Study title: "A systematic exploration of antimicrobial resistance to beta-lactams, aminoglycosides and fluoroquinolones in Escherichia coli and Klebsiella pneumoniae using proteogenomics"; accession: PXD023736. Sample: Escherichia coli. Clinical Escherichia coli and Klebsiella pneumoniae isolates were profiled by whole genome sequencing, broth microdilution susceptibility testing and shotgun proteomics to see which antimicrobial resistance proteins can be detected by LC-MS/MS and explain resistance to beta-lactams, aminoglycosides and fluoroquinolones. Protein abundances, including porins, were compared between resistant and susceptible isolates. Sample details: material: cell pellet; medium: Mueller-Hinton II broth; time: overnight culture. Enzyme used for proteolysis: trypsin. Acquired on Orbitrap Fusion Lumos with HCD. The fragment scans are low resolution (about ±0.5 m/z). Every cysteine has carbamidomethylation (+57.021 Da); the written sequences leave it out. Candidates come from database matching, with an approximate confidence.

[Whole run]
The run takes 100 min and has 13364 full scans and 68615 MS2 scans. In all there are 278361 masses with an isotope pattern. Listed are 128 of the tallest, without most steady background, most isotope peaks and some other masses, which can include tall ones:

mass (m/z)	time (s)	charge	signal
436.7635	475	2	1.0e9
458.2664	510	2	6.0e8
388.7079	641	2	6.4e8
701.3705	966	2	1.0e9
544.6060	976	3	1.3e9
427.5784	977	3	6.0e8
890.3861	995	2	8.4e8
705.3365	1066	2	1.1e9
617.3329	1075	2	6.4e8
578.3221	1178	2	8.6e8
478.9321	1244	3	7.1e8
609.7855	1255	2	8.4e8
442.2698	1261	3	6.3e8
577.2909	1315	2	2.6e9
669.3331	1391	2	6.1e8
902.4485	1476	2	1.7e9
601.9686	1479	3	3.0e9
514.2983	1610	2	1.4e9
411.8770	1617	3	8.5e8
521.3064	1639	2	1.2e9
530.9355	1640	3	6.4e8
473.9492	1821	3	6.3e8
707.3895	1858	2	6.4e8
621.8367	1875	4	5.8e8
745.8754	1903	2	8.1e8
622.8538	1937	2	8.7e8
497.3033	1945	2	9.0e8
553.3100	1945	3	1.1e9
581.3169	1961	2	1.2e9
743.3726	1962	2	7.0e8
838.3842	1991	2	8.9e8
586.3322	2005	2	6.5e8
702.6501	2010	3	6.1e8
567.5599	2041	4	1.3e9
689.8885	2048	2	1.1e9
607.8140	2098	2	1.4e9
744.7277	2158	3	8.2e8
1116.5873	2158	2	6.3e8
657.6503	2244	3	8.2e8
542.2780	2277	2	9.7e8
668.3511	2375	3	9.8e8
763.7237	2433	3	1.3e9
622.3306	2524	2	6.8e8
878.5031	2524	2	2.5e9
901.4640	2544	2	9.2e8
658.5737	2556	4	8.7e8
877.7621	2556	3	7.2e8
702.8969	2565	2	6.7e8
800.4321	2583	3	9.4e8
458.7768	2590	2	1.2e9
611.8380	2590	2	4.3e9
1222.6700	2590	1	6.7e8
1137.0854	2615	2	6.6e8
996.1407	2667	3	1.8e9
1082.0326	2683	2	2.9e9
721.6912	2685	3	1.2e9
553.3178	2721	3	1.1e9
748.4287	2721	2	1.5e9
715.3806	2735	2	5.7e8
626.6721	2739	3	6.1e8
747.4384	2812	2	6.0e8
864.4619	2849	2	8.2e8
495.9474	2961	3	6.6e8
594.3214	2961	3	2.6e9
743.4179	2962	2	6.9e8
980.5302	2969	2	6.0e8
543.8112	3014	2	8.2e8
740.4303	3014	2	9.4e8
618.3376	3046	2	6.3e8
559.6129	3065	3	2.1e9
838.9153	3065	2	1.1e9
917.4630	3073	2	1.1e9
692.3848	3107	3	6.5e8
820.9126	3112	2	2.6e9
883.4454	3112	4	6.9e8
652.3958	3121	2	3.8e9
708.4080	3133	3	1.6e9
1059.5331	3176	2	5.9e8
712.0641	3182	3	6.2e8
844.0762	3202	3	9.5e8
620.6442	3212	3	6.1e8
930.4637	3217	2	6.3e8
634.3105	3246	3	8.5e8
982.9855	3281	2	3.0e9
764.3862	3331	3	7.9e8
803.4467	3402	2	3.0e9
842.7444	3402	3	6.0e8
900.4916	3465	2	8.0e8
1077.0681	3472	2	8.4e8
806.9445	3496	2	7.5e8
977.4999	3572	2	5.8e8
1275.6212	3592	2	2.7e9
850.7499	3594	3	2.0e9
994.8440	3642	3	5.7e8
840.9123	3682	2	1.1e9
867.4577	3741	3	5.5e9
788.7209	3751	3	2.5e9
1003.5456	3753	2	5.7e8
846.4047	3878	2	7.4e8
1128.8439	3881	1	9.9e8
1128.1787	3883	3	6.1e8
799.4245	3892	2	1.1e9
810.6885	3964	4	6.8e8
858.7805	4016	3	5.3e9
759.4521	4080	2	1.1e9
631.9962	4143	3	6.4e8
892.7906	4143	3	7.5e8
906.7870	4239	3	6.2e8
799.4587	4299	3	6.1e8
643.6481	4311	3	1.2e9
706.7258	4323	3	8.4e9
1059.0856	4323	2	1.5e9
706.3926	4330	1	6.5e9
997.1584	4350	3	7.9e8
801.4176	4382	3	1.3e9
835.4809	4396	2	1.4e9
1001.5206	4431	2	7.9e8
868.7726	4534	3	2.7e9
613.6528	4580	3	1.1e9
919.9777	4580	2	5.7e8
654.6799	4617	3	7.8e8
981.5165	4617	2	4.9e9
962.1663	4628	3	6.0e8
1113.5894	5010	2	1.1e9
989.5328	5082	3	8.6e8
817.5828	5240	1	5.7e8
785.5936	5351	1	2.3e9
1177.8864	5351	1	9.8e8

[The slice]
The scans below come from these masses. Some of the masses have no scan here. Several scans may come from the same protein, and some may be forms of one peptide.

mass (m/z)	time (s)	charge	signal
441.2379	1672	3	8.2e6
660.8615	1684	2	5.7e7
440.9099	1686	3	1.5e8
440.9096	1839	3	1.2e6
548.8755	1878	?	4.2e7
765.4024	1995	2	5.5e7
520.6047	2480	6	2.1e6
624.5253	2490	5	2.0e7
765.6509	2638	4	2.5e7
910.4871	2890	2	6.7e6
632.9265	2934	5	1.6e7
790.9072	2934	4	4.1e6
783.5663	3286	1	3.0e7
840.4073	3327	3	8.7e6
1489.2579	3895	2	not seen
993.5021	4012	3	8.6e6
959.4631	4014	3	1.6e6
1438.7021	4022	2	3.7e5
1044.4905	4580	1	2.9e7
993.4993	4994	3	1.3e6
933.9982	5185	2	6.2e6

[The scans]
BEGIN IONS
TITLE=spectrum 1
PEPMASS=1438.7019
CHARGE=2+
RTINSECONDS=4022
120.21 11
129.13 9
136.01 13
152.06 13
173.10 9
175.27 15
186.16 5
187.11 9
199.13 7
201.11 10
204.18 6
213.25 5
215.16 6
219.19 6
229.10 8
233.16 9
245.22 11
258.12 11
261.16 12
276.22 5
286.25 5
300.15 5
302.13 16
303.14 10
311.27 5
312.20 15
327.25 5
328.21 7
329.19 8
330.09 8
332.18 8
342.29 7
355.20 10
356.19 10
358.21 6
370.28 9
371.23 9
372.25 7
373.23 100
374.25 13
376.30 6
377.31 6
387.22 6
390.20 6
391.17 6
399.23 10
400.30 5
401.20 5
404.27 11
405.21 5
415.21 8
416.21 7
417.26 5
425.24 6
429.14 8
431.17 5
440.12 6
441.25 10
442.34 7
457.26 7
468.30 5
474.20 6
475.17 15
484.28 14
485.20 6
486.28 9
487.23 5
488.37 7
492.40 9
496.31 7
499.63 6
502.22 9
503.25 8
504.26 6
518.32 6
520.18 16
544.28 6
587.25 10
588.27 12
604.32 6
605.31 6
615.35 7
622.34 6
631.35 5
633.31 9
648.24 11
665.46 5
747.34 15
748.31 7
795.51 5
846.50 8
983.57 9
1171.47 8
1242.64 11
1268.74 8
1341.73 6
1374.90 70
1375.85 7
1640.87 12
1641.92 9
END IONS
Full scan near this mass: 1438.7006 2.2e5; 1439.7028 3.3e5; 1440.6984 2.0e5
Suggested sequence: DGEAFLFGANITPMAVASTHVVCDPTR
Confidence: 0.90
From: SsrA-binding protein (smpB, P0A834)
Peak labels: 175.27: y1; 276.22: y2; 373.23: y3; 488.37: y4; 648.24: y5; 747.34: y6; 846.50: y7; 983.57: y8; 1171.47: y10; 1242.64: y11; 1341.73: y12; 1640.87: y15; 173.10: b2; 302.13: b3; 520.18: b5; 633.31: b6; 258.12: y2-H2O; 356.19: y3-NH3; 631.35: y5-NH3; 502.22: b5-H2O; 615.35: b6-H2O; 355.20: y3-H2O or b4-H2O; 120.21: F immonium; 374.25: y3 isotope; 748.31: y6 isotope; 1641.92: y15 isotope

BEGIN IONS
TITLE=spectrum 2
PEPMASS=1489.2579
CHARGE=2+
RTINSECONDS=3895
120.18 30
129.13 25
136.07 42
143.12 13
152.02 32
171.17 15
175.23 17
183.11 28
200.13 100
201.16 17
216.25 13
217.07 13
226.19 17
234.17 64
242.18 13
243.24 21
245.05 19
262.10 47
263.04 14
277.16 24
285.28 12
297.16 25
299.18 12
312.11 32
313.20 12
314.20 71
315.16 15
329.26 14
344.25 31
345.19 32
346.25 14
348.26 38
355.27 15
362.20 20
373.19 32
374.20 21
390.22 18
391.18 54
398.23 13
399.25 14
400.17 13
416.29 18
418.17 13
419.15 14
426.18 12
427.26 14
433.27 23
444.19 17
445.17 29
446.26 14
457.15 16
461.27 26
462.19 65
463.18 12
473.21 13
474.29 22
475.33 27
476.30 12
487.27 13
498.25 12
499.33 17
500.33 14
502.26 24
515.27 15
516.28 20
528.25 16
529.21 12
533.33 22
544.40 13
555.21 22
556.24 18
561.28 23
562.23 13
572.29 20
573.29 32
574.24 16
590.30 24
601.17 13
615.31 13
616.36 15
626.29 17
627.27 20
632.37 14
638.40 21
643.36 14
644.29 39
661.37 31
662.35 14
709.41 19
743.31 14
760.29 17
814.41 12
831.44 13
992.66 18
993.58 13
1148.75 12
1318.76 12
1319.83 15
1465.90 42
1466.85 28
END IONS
Suggested sequence: AQNFEAVAQYQFDFGLRPSVAYLQSK
Confidence: 0.90
From: Putative outer membrane porin protein NmpC (nmpC, P21420)
Peak labels: 234.17: y2; 362.20: y3; 475.33: y4; 638.40: y5; 709.41: y6; 992.66: y9; 1148.75: y10; 1318.76: y12; 1465.90: y13; 200.13: b2; 314.20: b3; 461.27: b4; 590.30: b5; 661.37: b6; 760.29: b7; 831.44: b8; 129.13: y1-H2O; 344.25: y3-H2O; 345.19: y3-NH3; 183.11: b2-NH3; 297.16: b3-NH3; 444.19: b4-NH3; 572.29: b5-H2O; 573.29: b5-NH3; 643.36: b6-H2O; 644.29: b6-NH3; 743.31: b7-NH3; 814.41: b8-NH3; 433.27: a4; 120.18: F immonium; 136.07: Y immonium; 662.35: b6 isotope; 993.58: y9 isotope; 1466.85: y13 isotope

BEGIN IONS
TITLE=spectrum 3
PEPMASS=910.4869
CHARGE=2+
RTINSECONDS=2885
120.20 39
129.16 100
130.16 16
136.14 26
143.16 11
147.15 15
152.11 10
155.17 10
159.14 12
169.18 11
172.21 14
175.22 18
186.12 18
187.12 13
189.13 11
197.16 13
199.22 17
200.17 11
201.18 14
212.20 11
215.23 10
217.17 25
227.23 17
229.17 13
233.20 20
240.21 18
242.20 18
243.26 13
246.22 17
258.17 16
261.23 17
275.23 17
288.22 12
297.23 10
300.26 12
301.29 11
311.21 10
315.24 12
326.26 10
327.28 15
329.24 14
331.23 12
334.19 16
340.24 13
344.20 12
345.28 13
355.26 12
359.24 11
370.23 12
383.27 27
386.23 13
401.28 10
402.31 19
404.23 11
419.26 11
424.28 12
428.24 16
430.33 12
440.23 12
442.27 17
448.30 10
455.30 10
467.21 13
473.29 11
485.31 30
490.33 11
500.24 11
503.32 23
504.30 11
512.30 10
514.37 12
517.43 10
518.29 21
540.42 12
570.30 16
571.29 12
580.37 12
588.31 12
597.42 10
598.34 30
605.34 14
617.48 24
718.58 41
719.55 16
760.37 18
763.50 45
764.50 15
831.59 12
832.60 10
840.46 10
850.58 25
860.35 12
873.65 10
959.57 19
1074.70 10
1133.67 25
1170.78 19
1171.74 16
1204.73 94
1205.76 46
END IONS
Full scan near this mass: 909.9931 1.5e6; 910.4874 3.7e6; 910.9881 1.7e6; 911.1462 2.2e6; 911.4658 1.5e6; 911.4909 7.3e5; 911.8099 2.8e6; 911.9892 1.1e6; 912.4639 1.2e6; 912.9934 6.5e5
Suggested sequence: GTVGMGIPGSISPYTGVVK
Confidence: 0.99
From: Fructokinase (mak, P23917)
Peak labels: 147.15: y1; 246.22: y2; 345.28: y3; 402.31: y4; 763.50: y7; 850.58: y8; 1204.73: y12; 159.14: b2; 258.17: b3; 315.24: b4; 129.16: y1-H2O; 229.17: y2-NH3; 327.28: y3-H2O; 240.21: b3-H2O; 297.23: b4-H2O; 428.24: b5-H2O; 485.31: b6-H2O; 598.34: b7-H2O; 503.32: b6 or y5; 136.14: Y immonium; 764.50: y7 isotope; 1205.76: y12 isotope

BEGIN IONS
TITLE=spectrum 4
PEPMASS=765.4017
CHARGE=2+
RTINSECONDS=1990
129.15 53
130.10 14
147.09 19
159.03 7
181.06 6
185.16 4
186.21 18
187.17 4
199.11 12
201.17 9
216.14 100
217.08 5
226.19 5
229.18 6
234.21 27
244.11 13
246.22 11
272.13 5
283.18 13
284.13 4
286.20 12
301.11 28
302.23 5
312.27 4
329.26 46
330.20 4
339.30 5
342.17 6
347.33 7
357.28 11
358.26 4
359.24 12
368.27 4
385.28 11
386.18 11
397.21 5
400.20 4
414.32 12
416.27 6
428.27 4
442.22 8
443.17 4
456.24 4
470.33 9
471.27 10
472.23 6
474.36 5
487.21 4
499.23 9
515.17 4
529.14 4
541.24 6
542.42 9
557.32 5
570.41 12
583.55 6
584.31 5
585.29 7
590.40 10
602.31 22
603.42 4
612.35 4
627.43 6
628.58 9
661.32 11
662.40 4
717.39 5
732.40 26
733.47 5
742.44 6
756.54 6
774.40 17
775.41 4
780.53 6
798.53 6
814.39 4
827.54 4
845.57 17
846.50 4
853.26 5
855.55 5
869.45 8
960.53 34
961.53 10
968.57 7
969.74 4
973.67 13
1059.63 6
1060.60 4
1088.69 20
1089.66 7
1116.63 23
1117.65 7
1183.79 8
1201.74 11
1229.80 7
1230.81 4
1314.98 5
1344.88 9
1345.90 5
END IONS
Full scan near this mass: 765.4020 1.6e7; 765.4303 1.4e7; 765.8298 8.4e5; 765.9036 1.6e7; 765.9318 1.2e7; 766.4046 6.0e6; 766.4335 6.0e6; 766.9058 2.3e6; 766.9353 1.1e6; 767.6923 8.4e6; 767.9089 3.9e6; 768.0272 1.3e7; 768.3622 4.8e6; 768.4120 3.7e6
Suggested sequence: GKDLGVWGDQDLVK
Confidence: 0.99
From: Putative outer membrane porin protein NmpC (nmpC, P21420)
Peak labels: 147.09: y1; 246.22: y2; 359.24: y3; 474.36: y4; 602.31: y5; 717.39: y6; 774.40: y7; 960.53: y8; 1059.63: y9; 1116.63: y10; 1229.80: y11; 1344.88: y12; 186.21: b2; 301.11: b3; 414.32: b4; 471.27: b5; 570.41: b6; 129.15: y1-H2O; 229.18: y2-NH3; 342.17: y3-NH3; 585.29: y5-NH3; 283.18: b3-H2O; 397.21: b4-NH3; 386.18: a4; 542.42: a6; 159.03: W immonium; 603.42: y5 isotope; 775.41: y7 isotope; 961.53: y8 isotope; 1060.60: y9 isotope; 1117.65: y10 isotope; 1230.81: y11 isotope; 1345.90: y12 isotope

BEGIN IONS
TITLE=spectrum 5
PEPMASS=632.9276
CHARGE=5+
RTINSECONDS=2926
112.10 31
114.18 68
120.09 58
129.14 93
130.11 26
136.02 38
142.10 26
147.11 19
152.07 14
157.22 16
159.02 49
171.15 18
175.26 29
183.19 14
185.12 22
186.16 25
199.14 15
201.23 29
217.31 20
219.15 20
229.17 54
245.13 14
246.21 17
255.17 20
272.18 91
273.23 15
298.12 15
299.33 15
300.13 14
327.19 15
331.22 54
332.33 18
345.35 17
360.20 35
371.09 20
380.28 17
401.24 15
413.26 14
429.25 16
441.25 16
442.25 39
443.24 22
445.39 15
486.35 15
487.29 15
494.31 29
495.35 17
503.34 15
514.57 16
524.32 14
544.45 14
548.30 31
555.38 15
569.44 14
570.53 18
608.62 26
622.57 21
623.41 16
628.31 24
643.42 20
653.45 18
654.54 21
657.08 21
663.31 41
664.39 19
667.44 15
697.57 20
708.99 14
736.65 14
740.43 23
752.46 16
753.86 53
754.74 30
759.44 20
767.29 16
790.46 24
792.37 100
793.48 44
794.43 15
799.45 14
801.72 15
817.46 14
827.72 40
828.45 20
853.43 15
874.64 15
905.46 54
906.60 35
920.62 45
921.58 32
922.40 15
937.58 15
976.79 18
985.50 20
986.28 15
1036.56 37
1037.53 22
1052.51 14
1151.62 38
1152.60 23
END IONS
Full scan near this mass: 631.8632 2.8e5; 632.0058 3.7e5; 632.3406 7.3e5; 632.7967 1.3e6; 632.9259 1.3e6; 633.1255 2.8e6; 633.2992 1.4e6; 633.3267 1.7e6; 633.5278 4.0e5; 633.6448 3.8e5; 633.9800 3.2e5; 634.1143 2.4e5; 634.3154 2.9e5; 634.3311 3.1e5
Suggested sequence: [Acetyl]-VLGKPQTDPTLEWFLSHCHIHKYPSK
Confidence: 0.99
From: cAMP-activated global transcriptional regulator CRP (crp, P0ACK0)
Peak labels: 147.11: y1; 331.22: y3; 494.31: y4; 759.44: y6; 920.62: y14++; 142.10: b1; 255.17: b2; 441.25: b8++; 129.14: y1-H2O; 114.18: a1; 827.72: y13++ or b14++; 120.09: F immonium; 136.02: Y immonium; 159.02: W immonium

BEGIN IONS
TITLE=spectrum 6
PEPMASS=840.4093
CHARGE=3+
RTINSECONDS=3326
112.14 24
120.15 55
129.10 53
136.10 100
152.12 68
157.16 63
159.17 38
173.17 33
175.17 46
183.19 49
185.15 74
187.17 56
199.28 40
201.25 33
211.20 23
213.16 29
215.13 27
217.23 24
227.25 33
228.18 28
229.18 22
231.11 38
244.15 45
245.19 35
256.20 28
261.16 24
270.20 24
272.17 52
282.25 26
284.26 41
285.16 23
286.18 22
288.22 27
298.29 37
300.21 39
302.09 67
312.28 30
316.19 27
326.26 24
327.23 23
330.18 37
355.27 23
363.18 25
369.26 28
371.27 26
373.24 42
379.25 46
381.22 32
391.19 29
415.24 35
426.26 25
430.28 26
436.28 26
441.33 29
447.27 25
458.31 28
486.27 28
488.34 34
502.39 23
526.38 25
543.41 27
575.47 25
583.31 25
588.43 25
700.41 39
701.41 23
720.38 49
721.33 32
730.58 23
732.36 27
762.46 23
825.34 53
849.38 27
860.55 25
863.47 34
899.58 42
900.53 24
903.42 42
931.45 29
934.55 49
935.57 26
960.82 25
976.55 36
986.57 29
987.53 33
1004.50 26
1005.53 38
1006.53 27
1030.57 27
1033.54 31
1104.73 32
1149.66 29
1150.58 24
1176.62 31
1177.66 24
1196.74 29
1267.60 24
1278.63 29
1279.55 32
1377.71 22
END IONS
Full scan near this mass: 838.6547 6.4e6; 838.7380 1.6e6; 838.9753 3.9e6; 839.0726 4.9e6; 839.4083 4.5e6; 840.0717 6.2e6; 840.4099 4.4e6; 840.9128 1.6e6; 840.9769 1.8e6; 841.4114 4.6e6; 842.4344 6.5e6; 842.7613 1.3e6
Suggested sequence: unidentified

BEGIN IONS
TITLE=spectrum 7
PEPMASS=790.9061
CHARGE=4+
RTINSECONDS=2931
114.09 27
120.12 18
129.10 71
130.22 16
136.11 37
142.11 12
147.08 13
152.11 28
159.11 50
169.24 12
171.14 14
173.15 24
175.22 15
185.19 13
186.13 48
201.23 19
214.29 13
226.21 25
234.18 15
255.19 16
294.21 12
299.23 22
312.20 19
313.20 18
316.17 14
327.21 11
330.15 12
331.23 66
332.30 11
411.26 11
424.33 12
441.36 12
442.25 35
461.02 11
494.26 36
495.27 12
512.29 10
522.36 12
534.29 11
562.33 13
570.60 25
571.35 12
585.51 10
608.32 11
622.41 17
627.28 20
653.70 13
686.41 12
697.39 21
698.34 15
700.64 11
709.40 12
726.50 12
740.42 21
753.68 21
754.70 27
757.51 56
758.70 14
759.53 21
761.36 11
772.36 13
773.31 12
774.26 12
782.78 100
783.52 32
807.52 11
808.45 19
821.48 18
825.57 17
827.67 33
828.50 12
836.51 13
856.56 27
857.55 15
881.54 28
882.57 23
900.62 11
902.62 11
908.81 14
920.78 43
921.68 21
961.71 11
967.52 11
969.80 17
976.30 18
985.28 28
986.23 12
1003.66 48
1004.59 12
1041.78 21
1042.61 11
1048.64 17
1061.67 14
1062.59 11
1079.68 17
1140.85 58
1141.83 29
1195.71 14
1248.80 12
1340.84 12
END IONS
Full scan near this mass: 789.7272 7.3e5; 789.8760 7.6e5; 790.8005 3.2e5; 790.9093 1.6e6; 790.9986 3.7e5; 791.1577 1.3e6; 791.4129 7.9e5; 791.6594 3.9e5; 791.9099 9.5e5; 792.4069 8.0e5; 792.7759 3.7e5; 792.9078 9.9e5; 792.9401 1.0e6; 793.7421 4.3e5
The same neutral mass as scan 5, at another charge and at about the same time. Shared peaks include scan 5's b1, b2, b8++, y1, y3, y4, y6 and y14++.
Suggested sequence: [Acetyl]-VLGKPQTDPTLEWFLSHCHIHKYPSK
Confidence: 0.99
From: cAMP-activated global transcriptional regulator CRP (crp, P0ACK0)
Peak labels: 147.08: y1; 234.18: y2; 331.23: y3; 494.26: y4; 622.41: y5; 759.53: y6; 585.51: y9++; 827.67: y13++; 920.78: y14++; 985.28: y15++; 1041.78: y16++; 1140.85: y18++; 1248.80: y20++; 142.11: b1; 255.19: b2; 312.20: b3; 881.54: b8; 441.36: b8++; 1079.68: b10; 754.70: b13++; 129.10: y1-H2O; 294.21: b3-H2O; 1061.67: b10-H2O; 114.09: a1; 120.12: F immonium; 136.11: Y immonium; 159.11: W immonium; 495.27: y4 isotope; 1062.59: b10-H2O isotope

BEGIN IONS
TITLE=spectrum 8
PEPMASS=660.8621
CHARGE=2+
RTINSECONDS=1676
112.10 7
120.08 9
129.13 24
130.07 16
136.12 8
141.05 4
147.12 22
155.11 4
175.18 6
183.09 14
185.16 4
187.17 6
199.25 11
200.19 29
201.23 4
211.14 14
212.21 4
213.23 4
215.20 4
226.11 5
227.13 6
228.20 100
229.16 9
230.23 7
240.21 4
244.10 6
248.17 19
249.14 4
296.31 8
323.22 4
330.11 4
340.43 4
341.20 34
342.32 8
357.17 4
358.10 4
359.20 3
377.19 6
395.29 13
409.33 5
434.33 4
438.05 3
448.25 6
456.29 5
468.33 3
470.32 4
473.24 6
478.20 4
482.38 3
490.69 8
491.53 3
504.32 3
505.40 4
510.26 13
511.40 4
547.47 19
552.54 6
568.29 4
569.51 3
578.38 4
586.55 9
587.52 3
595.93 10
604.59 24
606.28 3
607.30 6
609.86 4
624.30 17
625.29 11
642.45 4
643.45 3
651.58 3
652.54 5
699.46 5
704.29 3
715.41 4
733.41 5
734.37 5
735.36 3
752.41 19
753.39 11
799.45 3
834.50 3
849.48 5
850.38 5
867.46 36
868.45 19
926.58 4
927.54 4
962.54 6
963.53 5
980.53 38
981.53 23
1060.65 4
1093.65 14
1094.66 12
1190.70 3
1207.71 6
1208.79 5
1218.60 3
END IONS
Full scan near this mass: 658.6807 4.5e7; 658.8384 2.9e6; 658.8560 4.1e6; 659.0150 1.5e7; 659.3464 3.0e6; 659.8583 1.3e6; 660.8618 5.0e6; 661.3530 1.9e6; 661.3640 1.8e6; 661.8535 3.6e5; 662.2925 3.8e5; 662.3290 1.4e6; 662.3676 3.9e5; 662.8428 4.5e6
Suggested sequence: INLLDKNDFTK
Confidence: 0.99
From: Putative outer membrane porin protein NmpC (nmpC, P21420)
Peak labels: 147.12: y1; 248.17: y2; 395.29: y3; 510.26: y4; 624.30: y5; 752.41: y6; 867.46: y7; 980.53: y8; 1093.65: y9; 547.47: y9++; 1207.71: y10; 604.59: y10++; 228.20: b2; 341.20: b3; 926.58: b8; 129.13: y1-H2O; 606.28: y5-H2O; 607.30: y5-NH3; 849.48: y7-H2O; 962.54: y8-H2O; 1190.70: y10-NH3; 211.14: b2-NH3; 323.22: b3-H2O; 200.19: a2; 120.08: F immonium; 511.40: y4 isotope; 753.39: y6 isotope; 868.45: y7 isotope; 981.53: y8 isotope; 1208.79: y10 isotope

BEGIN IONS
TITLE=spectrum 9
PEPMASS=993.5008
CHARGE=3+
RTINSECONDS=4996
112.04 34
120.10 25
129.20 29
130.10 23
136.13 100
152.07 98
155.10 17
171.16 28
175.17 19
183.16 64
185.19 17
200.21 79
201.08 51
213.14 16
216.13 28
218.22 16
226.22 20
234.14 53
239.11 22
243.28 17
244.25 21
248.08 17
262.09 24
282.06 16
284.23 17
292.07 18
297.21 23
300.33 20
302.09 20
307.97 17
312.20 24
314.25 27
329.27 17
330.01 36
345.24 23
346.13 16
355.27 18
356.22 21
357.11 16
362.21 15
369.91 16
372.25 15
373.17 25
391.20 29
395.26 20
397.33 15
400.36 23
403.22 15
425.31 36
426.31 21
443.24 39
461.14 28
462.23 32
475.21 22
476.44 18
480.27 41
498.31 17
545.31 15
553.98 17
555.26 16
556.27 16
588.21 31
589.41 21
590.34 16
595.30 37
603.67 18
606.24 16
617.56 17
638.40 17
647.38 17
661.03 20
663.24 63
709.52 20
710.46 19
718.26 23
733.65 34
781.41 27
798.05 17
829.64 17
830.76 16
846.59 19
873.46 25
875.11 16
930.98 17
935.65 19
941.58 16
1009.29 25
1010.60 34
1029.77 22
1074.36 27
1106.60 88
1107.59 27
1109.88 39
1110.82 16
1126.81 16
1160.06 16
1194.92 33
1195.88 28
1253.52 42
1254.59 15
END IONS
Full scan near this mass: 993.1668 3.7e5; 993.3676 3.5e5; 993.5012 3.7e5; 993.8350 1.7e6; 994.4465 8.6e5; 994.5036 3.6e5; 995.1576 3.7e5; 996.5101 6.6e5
Suggested sequence: AQNFEAVAQYQFDFGLRPSVAYLQSK at M+1
Confidence: 0.70
Other candidates: AQNFEAVAQYQ[Deamidated]FDFGLRPSVAYLQSK, probability 0.15
From: Putative outer membrane porin protein NmpC (nmpC, P21420)
Peak labels (first sequence): 234.14: y2; 362.21: y3; 475.21: y4; 638.40: y5; 709.52: y6; 733.65: y13++; 1074.36: y18++; 1109.88: y19++; 1194.92: y21++; 200.21: b2; 314.25: b3; 461.14: b4; 216.13: y2-H2O; 443.24: b4-H2O; 120.10: F immonium; 136.13: Y immonium

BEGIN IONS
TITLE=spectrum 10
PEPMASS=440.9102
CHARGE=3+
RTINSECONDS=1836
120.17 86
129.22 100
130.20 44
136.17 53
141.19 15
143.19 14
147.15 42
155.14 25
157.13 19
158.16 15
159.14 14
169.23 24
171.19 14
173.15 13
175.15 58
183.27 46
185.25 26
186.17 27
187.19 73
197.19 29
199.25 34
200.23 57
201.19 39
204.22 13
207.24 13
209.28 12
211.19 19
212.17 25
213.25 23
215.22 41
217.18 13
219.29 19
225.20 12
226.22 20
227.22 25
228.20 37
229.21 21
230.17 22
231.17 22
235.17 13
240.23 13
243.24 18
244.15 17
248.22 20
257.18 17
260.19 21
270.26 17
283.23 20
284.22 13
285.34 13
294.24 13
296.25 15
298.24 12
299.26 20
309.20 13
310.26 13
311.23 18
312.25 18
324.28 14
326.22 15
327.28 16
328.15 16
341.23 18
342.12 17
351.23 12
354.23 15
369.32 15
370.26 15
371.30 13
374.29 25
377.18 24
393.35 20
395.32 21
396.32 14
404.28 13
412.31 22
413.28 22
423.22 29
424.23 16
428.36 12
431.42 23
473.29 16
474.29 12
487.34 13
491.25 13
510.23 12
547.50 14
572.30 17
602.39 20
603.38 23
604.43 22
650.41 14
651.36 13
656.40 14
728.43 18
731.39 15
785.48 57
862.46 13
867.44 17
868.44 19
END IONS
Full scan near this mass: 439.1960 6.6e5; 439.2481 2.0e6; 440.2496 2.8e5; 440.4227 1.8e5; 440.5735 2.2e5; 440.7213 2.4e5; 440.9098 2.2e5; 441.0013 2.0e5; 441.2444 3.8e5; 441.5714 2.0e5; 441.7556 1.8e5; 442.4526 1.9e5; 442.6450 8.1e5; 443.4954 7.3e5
The same neutral mass as scan 8, in a different charge state, but 3 min later. Recurring here: scan 8's b2, b3, y1, y2, y3, y4, y7 and y9++.
Suggested sequence: INLLDKNDFTK
Confidence: 0.99
From: Putative outer membrane porin protein NmpC (nmpC, P21420)
Peak labels: 147.15: y1; 248.22: y2; 395.32: y3; 510.23: y4; 867.44: y7; 547.50: y9++; 228.20: b2; 341.23: b3; 129.22: y1-H2O; 200.23: a2; 120.17: F immonium

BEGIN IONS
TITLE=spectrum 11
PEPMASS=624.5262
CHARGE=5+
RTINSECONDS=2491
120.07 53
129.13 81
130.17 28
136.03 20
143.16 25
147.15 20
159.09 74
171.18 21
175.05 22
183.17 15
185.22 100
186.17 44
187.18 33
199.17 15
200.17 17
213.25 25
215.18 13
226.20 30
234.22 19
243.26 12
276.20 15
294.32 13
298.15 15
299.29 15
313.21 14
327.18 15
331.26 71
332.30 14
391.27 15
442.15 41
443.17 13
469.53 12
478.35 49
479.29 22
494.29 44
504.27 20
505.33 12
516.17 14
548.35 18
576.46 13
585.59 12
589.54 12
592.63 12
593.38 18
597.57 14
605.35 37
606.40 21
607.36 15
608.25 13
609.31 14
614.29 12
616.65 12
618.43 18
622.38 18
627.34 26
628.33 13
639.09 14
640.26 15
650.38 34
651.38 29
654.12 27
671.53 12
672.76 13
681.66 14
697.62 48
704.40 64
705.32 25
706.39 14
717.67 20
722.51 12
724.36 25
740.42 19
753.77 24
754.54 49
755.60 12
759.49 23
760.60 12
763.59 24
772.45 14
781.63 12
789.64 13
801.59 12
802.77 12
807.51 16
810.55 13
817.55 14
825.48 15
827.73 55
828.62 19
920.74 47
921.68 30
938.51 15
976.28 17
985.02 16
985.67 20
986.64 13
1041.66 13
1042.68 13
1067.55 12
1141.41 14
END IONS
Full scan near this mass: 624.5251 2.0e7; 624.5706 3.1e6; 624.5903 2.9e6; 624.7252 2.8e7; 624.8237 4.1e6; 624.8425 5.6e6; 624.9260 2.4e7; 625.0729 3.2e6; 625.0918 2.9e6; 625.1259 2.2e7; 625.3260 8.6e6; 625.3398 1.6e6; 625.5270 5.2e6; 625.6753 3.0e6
Relative to scan 7, the neutral mass is about 42.00 Da lighter. Shared peaks include that scan's y3, y4, y5, y6, y13++, y14++, y15++ and y16++. Moved by the same mass: that scan's b2 to 213.25.
Suggested sequence: VLGKPQTDPTLEWFLSHCHIHKYPSK
Confidence: 0.99
From: cAMP-activated global transcriptional regulator CRP (crp, P0ACK0)
Peak labels: 147.15: y1; 234.22: y2; 331.26: y3; 494.29: y4; 622.38: y5; 759.49: y6; 697.62: y11++; 827.73: y13++; 920.74: y14++; 985.02: y15++; 1041.66: y16++; 213.25: b2; 724.36: b7; 704.40: b18+++; 129.13: y1-H2O; 313.21: y3-H2O; 478.35: b5-NH3; 185.22: a2; 605.35: b6-H2O or y5-NH3; 120.07: F immonium; 136.03: Y immonium; 159.09: W immonium; 479.29: b5-NH3 isotope; 760.60: y6 isotope

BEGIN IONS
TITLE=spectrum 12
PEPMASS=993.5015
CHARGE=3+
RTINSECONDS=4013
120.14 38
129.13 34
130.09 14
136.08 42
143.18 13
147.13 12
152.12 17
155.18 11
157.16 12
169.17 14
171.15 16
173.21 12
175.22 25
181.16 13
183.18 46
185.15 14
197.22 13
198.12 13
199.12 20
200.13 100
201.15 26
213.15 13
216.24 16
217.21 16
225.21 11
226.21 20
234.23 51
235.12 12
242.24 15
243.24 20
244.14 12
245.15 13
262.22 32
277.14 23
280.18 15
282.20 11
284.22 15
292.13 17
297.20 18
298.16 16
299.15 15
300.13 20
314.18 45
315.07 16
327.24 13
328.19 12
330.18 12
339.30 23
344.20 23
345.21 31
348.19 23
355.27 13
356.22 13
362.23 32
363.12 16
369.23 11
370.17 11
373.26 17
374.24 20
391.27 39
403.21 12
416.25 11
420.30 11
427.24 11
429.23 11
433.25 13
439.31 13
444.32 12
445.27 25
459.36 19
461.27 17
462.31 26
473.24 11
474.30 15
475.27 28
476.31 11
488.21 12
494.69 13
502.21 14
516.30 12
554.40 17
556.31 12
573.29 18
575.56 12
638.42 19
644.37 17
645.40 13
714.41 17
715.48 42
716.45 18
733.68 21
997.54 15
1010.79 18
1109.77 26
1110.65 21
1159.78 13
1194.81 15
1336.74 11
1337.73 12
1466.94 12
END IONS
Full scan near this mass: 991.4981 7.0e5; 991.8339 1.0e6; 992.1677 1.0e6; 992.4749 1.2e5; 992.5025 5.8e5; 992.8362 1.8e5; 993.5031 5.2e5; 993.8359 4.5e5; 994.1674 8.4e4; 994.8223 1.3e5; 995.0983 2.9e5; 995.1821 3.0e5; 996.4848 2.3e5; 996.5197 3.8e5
Suggested sequence: AQNFEAVAQYQFDFGLRPSVAYLQSK at M+1
Confidence: 0.75
Other candidates: AQN[Deamidated]FEAVAQYQFDFGLRPSVAYLQSK, probability 0.05
From: Putative outer membrane porin protein NmpC (nmpC, P21420), if the peptide is right
Peak labels (first sequence): 147.13: y1; 234.23: y2; 362.23: y3; 475.27: y4; 638.42: y5; 355.27: y6++; 733.68: y13++; 1109.77: y19++; 1194.81: y21++; 200.13: b2; 314.18: b3; 461.27: b4; 129.13: y1-H2O; 344.20: y3-H2O; 345.21: y3-NH3; 183.18: b2-NH3; 573.29: b5-NH3; 433.25: a4; 120.14: F immonium; 136.08: Y immonium; 476.31: y4 isotope

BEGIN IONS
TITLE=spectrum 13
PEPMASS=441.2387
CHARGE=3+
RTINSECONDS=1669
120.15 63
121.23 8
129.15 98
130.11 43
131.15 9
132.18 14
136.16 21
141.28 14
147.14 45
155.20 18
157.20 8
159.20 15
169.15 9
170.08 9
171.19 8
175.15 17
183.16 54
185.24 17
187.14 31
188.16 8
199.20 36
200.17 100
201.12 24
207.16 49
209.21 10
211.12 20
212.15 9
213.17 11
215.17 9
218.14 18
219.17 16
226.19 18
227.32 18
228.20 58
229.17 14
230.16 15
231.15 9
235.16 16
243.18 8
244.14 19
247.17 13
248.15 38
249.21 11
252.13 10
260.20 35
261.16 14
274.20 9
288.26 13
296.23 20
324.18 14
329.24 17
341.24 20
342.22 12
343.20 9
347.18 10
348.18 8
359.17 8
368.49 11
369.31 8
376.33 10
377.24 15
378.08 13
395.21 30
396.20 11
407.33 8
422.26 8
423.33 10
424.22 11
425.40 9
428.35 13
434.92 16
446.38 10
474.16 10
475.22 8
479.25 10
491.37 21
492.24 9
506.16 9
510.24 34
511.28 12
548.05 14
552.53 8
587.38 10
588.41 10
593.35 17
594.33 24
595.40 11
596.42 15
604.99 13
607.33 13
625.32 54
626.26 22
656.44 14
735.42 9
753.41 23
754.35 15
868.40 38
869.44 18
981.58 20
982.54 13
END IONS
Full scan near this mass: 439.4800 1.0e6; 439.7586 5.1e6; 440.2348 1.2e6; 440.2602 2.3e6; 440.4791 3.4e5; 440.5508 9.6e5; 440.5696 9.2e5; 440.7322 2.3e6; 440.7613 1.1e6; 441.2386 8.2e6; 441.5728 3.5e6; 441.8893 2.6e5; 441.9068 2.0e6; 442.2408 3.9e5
Compared with scan 8, the neutral mass is about 0.98 Da heavier. The peaks in common include scan 8's b2, b3, y1, y2, y3, y4 and y10++.
Suggested sequence: INLLDKN[Deamidated]DFTK
Confidence: 0.98
From: Putative outer membrane porin protein NmpC (nmpC, P21420)
Peak labels: 147.14: y1; 248.15: y2; 395.21: y3; 510.24: y4; 625.32: y5; 753.41: y6; 868.40: y7; 434.92: y7++; 981.58: y8; 491.37: y8++; 548.05: y9++; 604.99: y10++; 228.20: b2; 341.24: b3; 588.41: b10++; 129.15: y1-H2O; 230.16: y2-H2O; 211.12: b2-NH3; 324.18: b3-NH3; 200.17: a2; 377.24: y6++ or y3-H2O; 120.15: F immonium; 396.20: y3 isotope; 511.28: y4 isotope; 626.26: y5 isotope; 869.44: y7 isotope; 982.54: y8 isotope

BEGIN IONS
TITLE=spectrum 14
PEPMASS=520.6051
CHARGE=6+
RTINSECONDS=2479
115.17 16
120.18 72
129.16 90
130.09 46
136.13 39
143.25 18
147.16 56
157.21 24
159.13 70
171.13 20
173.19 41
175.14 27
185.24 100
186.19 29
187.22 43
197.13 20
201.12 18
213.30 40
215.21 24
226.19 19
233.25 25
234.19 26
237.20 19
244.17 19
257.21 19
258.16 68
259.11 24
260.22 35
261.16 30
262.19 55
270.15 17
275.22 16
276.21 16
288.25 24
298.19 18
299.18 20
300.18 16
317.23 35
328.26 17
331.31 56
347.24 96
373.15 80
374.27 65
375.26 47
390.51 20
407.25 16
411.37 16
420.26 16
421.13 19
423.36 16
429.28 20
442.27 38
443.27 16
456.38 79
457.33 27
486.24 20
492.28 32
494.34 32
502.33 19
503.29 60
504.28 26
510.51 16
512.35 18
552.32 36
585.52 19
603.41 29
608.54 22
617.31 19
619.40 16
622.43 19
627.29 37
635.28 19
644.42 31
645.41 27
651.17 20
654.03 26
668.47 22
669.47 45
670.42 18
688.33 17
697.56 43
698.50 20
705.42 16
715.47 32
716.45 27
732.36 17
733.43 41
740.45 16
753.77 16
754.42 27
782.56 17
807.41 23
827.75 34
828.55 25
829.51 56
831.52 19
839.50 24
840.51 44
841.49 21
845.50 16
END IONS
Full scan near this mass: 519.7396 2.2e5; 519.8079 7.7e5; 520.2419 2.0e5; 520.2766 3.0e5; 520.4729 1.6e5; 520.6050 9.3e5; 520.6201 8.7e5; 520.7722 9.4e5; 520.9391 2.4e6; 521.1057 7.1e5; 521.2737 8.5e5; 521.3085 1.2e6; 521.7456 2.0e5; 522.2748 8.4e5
Same neutral mass as scan 11, in a different charge state and at about the same time. The peaks in common include that scan's b2, y1, y2, y3, y4, y5 and y13++.
Suggested sequence: VLGKPQTDPTLEWFLSHCHIHKYPSK
Confidence: 0.99
From: cAMP-activated global transcriptional regulator CRP (crp, P0ACK0)
Peak labels: 147.16: y1; 234.19: y2; 331.31: y3; 494.34: y4; 622.43: y5; 827.75: y13++; 552.32: y13+++; 213.30: b2; 270.15: b3; 839.50: b8; 733.43: b13++; 129.16: y1-H2O; 185.24: a2; 120.18: F immonium; 136.13: Y immonium; 159.13: W immonium

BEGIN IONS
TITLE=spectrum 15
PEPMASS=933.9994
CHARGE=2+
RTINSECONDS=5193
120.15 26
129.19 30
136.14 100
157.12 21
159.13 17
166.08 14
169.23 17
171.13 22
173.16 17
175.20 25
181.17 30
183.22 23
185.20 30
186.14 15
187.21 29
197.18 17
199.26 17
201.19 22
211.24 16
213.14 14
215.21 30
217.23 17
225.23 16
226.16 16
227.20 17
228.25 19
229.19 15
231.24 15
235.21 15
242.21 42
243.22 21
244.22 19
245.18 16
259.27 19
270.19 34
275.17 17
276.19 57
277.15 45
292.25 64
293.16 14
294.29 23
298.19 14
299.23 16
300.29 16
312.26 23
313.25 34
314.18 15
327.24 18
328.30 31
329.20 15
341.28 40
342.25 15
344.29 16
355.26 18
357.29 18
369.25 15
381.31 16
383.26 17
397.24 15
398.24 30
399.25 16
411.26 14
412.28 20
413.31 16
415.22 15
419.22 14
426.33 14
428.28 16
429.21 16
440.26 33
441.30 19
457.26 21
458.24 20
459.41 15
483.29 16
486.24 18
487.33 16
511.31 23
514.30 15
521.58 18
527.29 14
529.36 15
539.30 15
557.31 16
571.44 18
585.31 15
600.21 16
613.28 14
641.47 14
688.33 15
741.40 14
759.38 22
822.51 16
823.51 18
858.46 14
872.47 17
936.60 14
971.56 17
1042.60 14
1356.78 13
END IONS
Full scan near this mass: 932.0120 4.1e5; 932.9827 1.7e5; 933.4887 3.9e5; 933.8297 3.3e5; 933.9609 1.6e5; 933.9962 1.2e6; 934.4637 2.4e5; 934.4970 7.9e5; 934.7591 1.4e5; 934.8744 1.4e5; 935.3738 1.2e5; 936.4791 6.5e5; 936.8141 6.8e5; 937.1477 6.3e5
Suggested sequence: ALGVSTDDIVAVGLVYQF
Confidence: 0.99
From: Putative outer membrane porin protein NmpC (nmpC, P21420)
Peak labels: 166.08: y1; 294.29: y2; 457.26: y3; 185.20: b2; 242.21: b3; 341.28: b4; 428.28: b5; 529.36: b6; 759.38: b8; 872.47: b9; 971.56: b10; 1042.60: b11; 276.19: y2-H2O; 539.30: y4-NH3; 511.31: b6-H2O; 741.40: b8-H2O; 157.12: a2; 313.25: a4; 440.26: y3-NH3 or y8-NH3++; 120.15: F immonium; 136.14: Y immonium

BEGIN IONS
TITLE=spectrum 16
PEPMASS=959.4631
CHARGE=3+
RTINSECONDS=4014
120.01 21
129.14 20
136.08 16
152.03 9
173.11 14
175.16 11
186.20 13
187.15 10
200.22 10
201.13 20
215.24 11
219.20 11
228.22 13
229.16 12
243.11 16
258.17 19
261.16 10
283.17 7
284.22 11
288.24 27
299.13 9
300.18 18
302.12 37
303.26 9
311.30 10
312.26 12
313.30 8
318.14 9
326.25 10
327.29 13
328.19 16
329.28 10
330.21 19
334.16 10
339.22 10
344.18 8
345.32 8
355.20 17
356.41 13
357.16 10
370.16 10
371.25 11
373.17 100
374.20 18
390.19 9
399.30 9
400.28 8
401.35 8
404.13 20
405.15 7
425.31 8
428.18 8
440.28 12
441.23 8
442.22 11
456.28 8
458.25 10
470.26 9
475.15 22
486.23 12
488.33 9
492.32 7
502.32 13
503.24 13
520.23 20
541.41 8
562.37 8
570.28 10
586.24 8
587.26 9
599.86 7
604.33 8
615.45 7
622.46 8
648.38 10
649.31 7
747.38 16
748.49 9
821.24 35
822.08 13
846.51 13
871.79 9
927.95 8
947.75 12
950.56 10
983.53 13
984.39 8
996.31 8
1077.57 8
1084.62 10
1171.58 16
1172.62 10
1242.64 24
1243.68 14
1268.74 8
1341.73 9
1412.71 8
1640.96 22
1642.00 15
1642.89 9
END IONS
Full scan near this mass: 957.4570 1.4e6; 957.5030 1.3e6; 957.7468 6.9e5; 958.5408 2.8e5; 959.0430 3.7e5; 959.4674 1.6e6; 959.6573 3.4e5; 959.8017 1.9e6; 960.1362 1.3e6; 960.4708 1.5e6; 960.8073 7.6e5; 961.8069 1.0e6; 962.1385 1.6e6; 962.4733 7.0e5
Same neutral mass as scan 1, at another charge and at about the same time. The peaks in common include scan 1's y5, y6, y7, y8, y10, y11, y12 and y15.
Suggested sequence: DGEAFLFGANITPMAVASTHVVCDPTR
Confidence: 0.99
From: SsrA-binding protein (smpB, P0A834)
Peak labels: 175.16: y1; 488.33: y4; 648.38: y5; 747.38: y6; 846.51: y7; 983.53: y8; 1084.62: y9; 1171.58: y10; 586.24: y10++; 1242.64: y11; 1341.73: y12; 1412.71: y13; 1640.96: y15; 821.24: y15++; 871.79: y16++; 927.95: y17++; 173.11: b2; 302.12: b3; 520.23: b5; 947.75: b19++; 258.17: y2-H2O; 470.26: y4-H2O; 615.45: b6-H2O; 355.20: b4-H2O or y3-H2O; 373.17: b4 or y3; 120.01: F immonium; 748.49: y6 isotope; 984.39: y8 isotope; 1172.62: y10 isotope; 1243.68: y11 isotope; 1642.00: y15 isotope

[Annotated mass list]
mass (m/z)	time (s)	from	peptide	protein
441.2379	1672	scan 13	INLLDKN[Deamidated]DFTK	nmpC
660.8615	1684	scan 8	INLLDKNDFTK	nmpC
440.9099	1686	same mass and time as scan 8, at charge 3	INLLDKNDFTK	nmpC
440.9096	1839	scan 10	INLLDKNDFTK	nmpC
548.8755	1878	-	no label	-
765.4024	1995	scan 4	GKDLGVWGDQDLVK	nmpC
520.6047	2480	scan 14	VLGKPQTDPTLEWFLSHCHIHKYPSK	crp
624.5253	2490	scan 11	VLGKPQTDPTLEWFLSHCHIHKYPSK	crp
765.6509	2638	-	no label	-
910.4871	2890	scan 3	GTVGMGIPGSISPYTGVVK	mak
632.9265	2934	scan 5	[Acetyl]-VLGKPQTDPTLEWFLSHCHIHKYPSK	crp
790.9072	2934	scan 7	[Acetyl]-VLGKPQTDPTLEWFLSHCHIHKYPSK	crp
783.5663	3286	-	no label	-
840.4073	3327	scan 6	no label	-
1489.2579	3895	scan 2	AQNFEAVAQYQFDFGLRPSVAYLQSK	nmpC
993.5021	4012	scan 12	AQNFEAVAQYQFDFGLRPSVAYLQSK at M+1 (uncertain)	nmpC, if the peptide is right
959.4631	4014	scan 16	DGEAFLFGANITPMAVASTHVVCDPTR	smpB
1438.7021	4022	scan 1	DGEAFLFGANITPMAVASTHVVCDPTR	smpB
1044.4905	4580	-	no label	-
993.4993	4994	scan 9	AQNFEAVAQYQFDFGLRPSVAYLQSK at M+1 (modification uncertain)	nmpC
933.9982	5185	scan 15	ALGVSTDDIVAVGLVYQF	nmpC

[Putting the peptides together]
- Scans 2, 4, 8, 9, 10, 13 and 15: 4 peptides of Putative outer membrane porin protein NmpC (nmpC, P21420). These scans cover residues 276-315 and 337-365 of its 365 residues. Scan 12 may belong here too.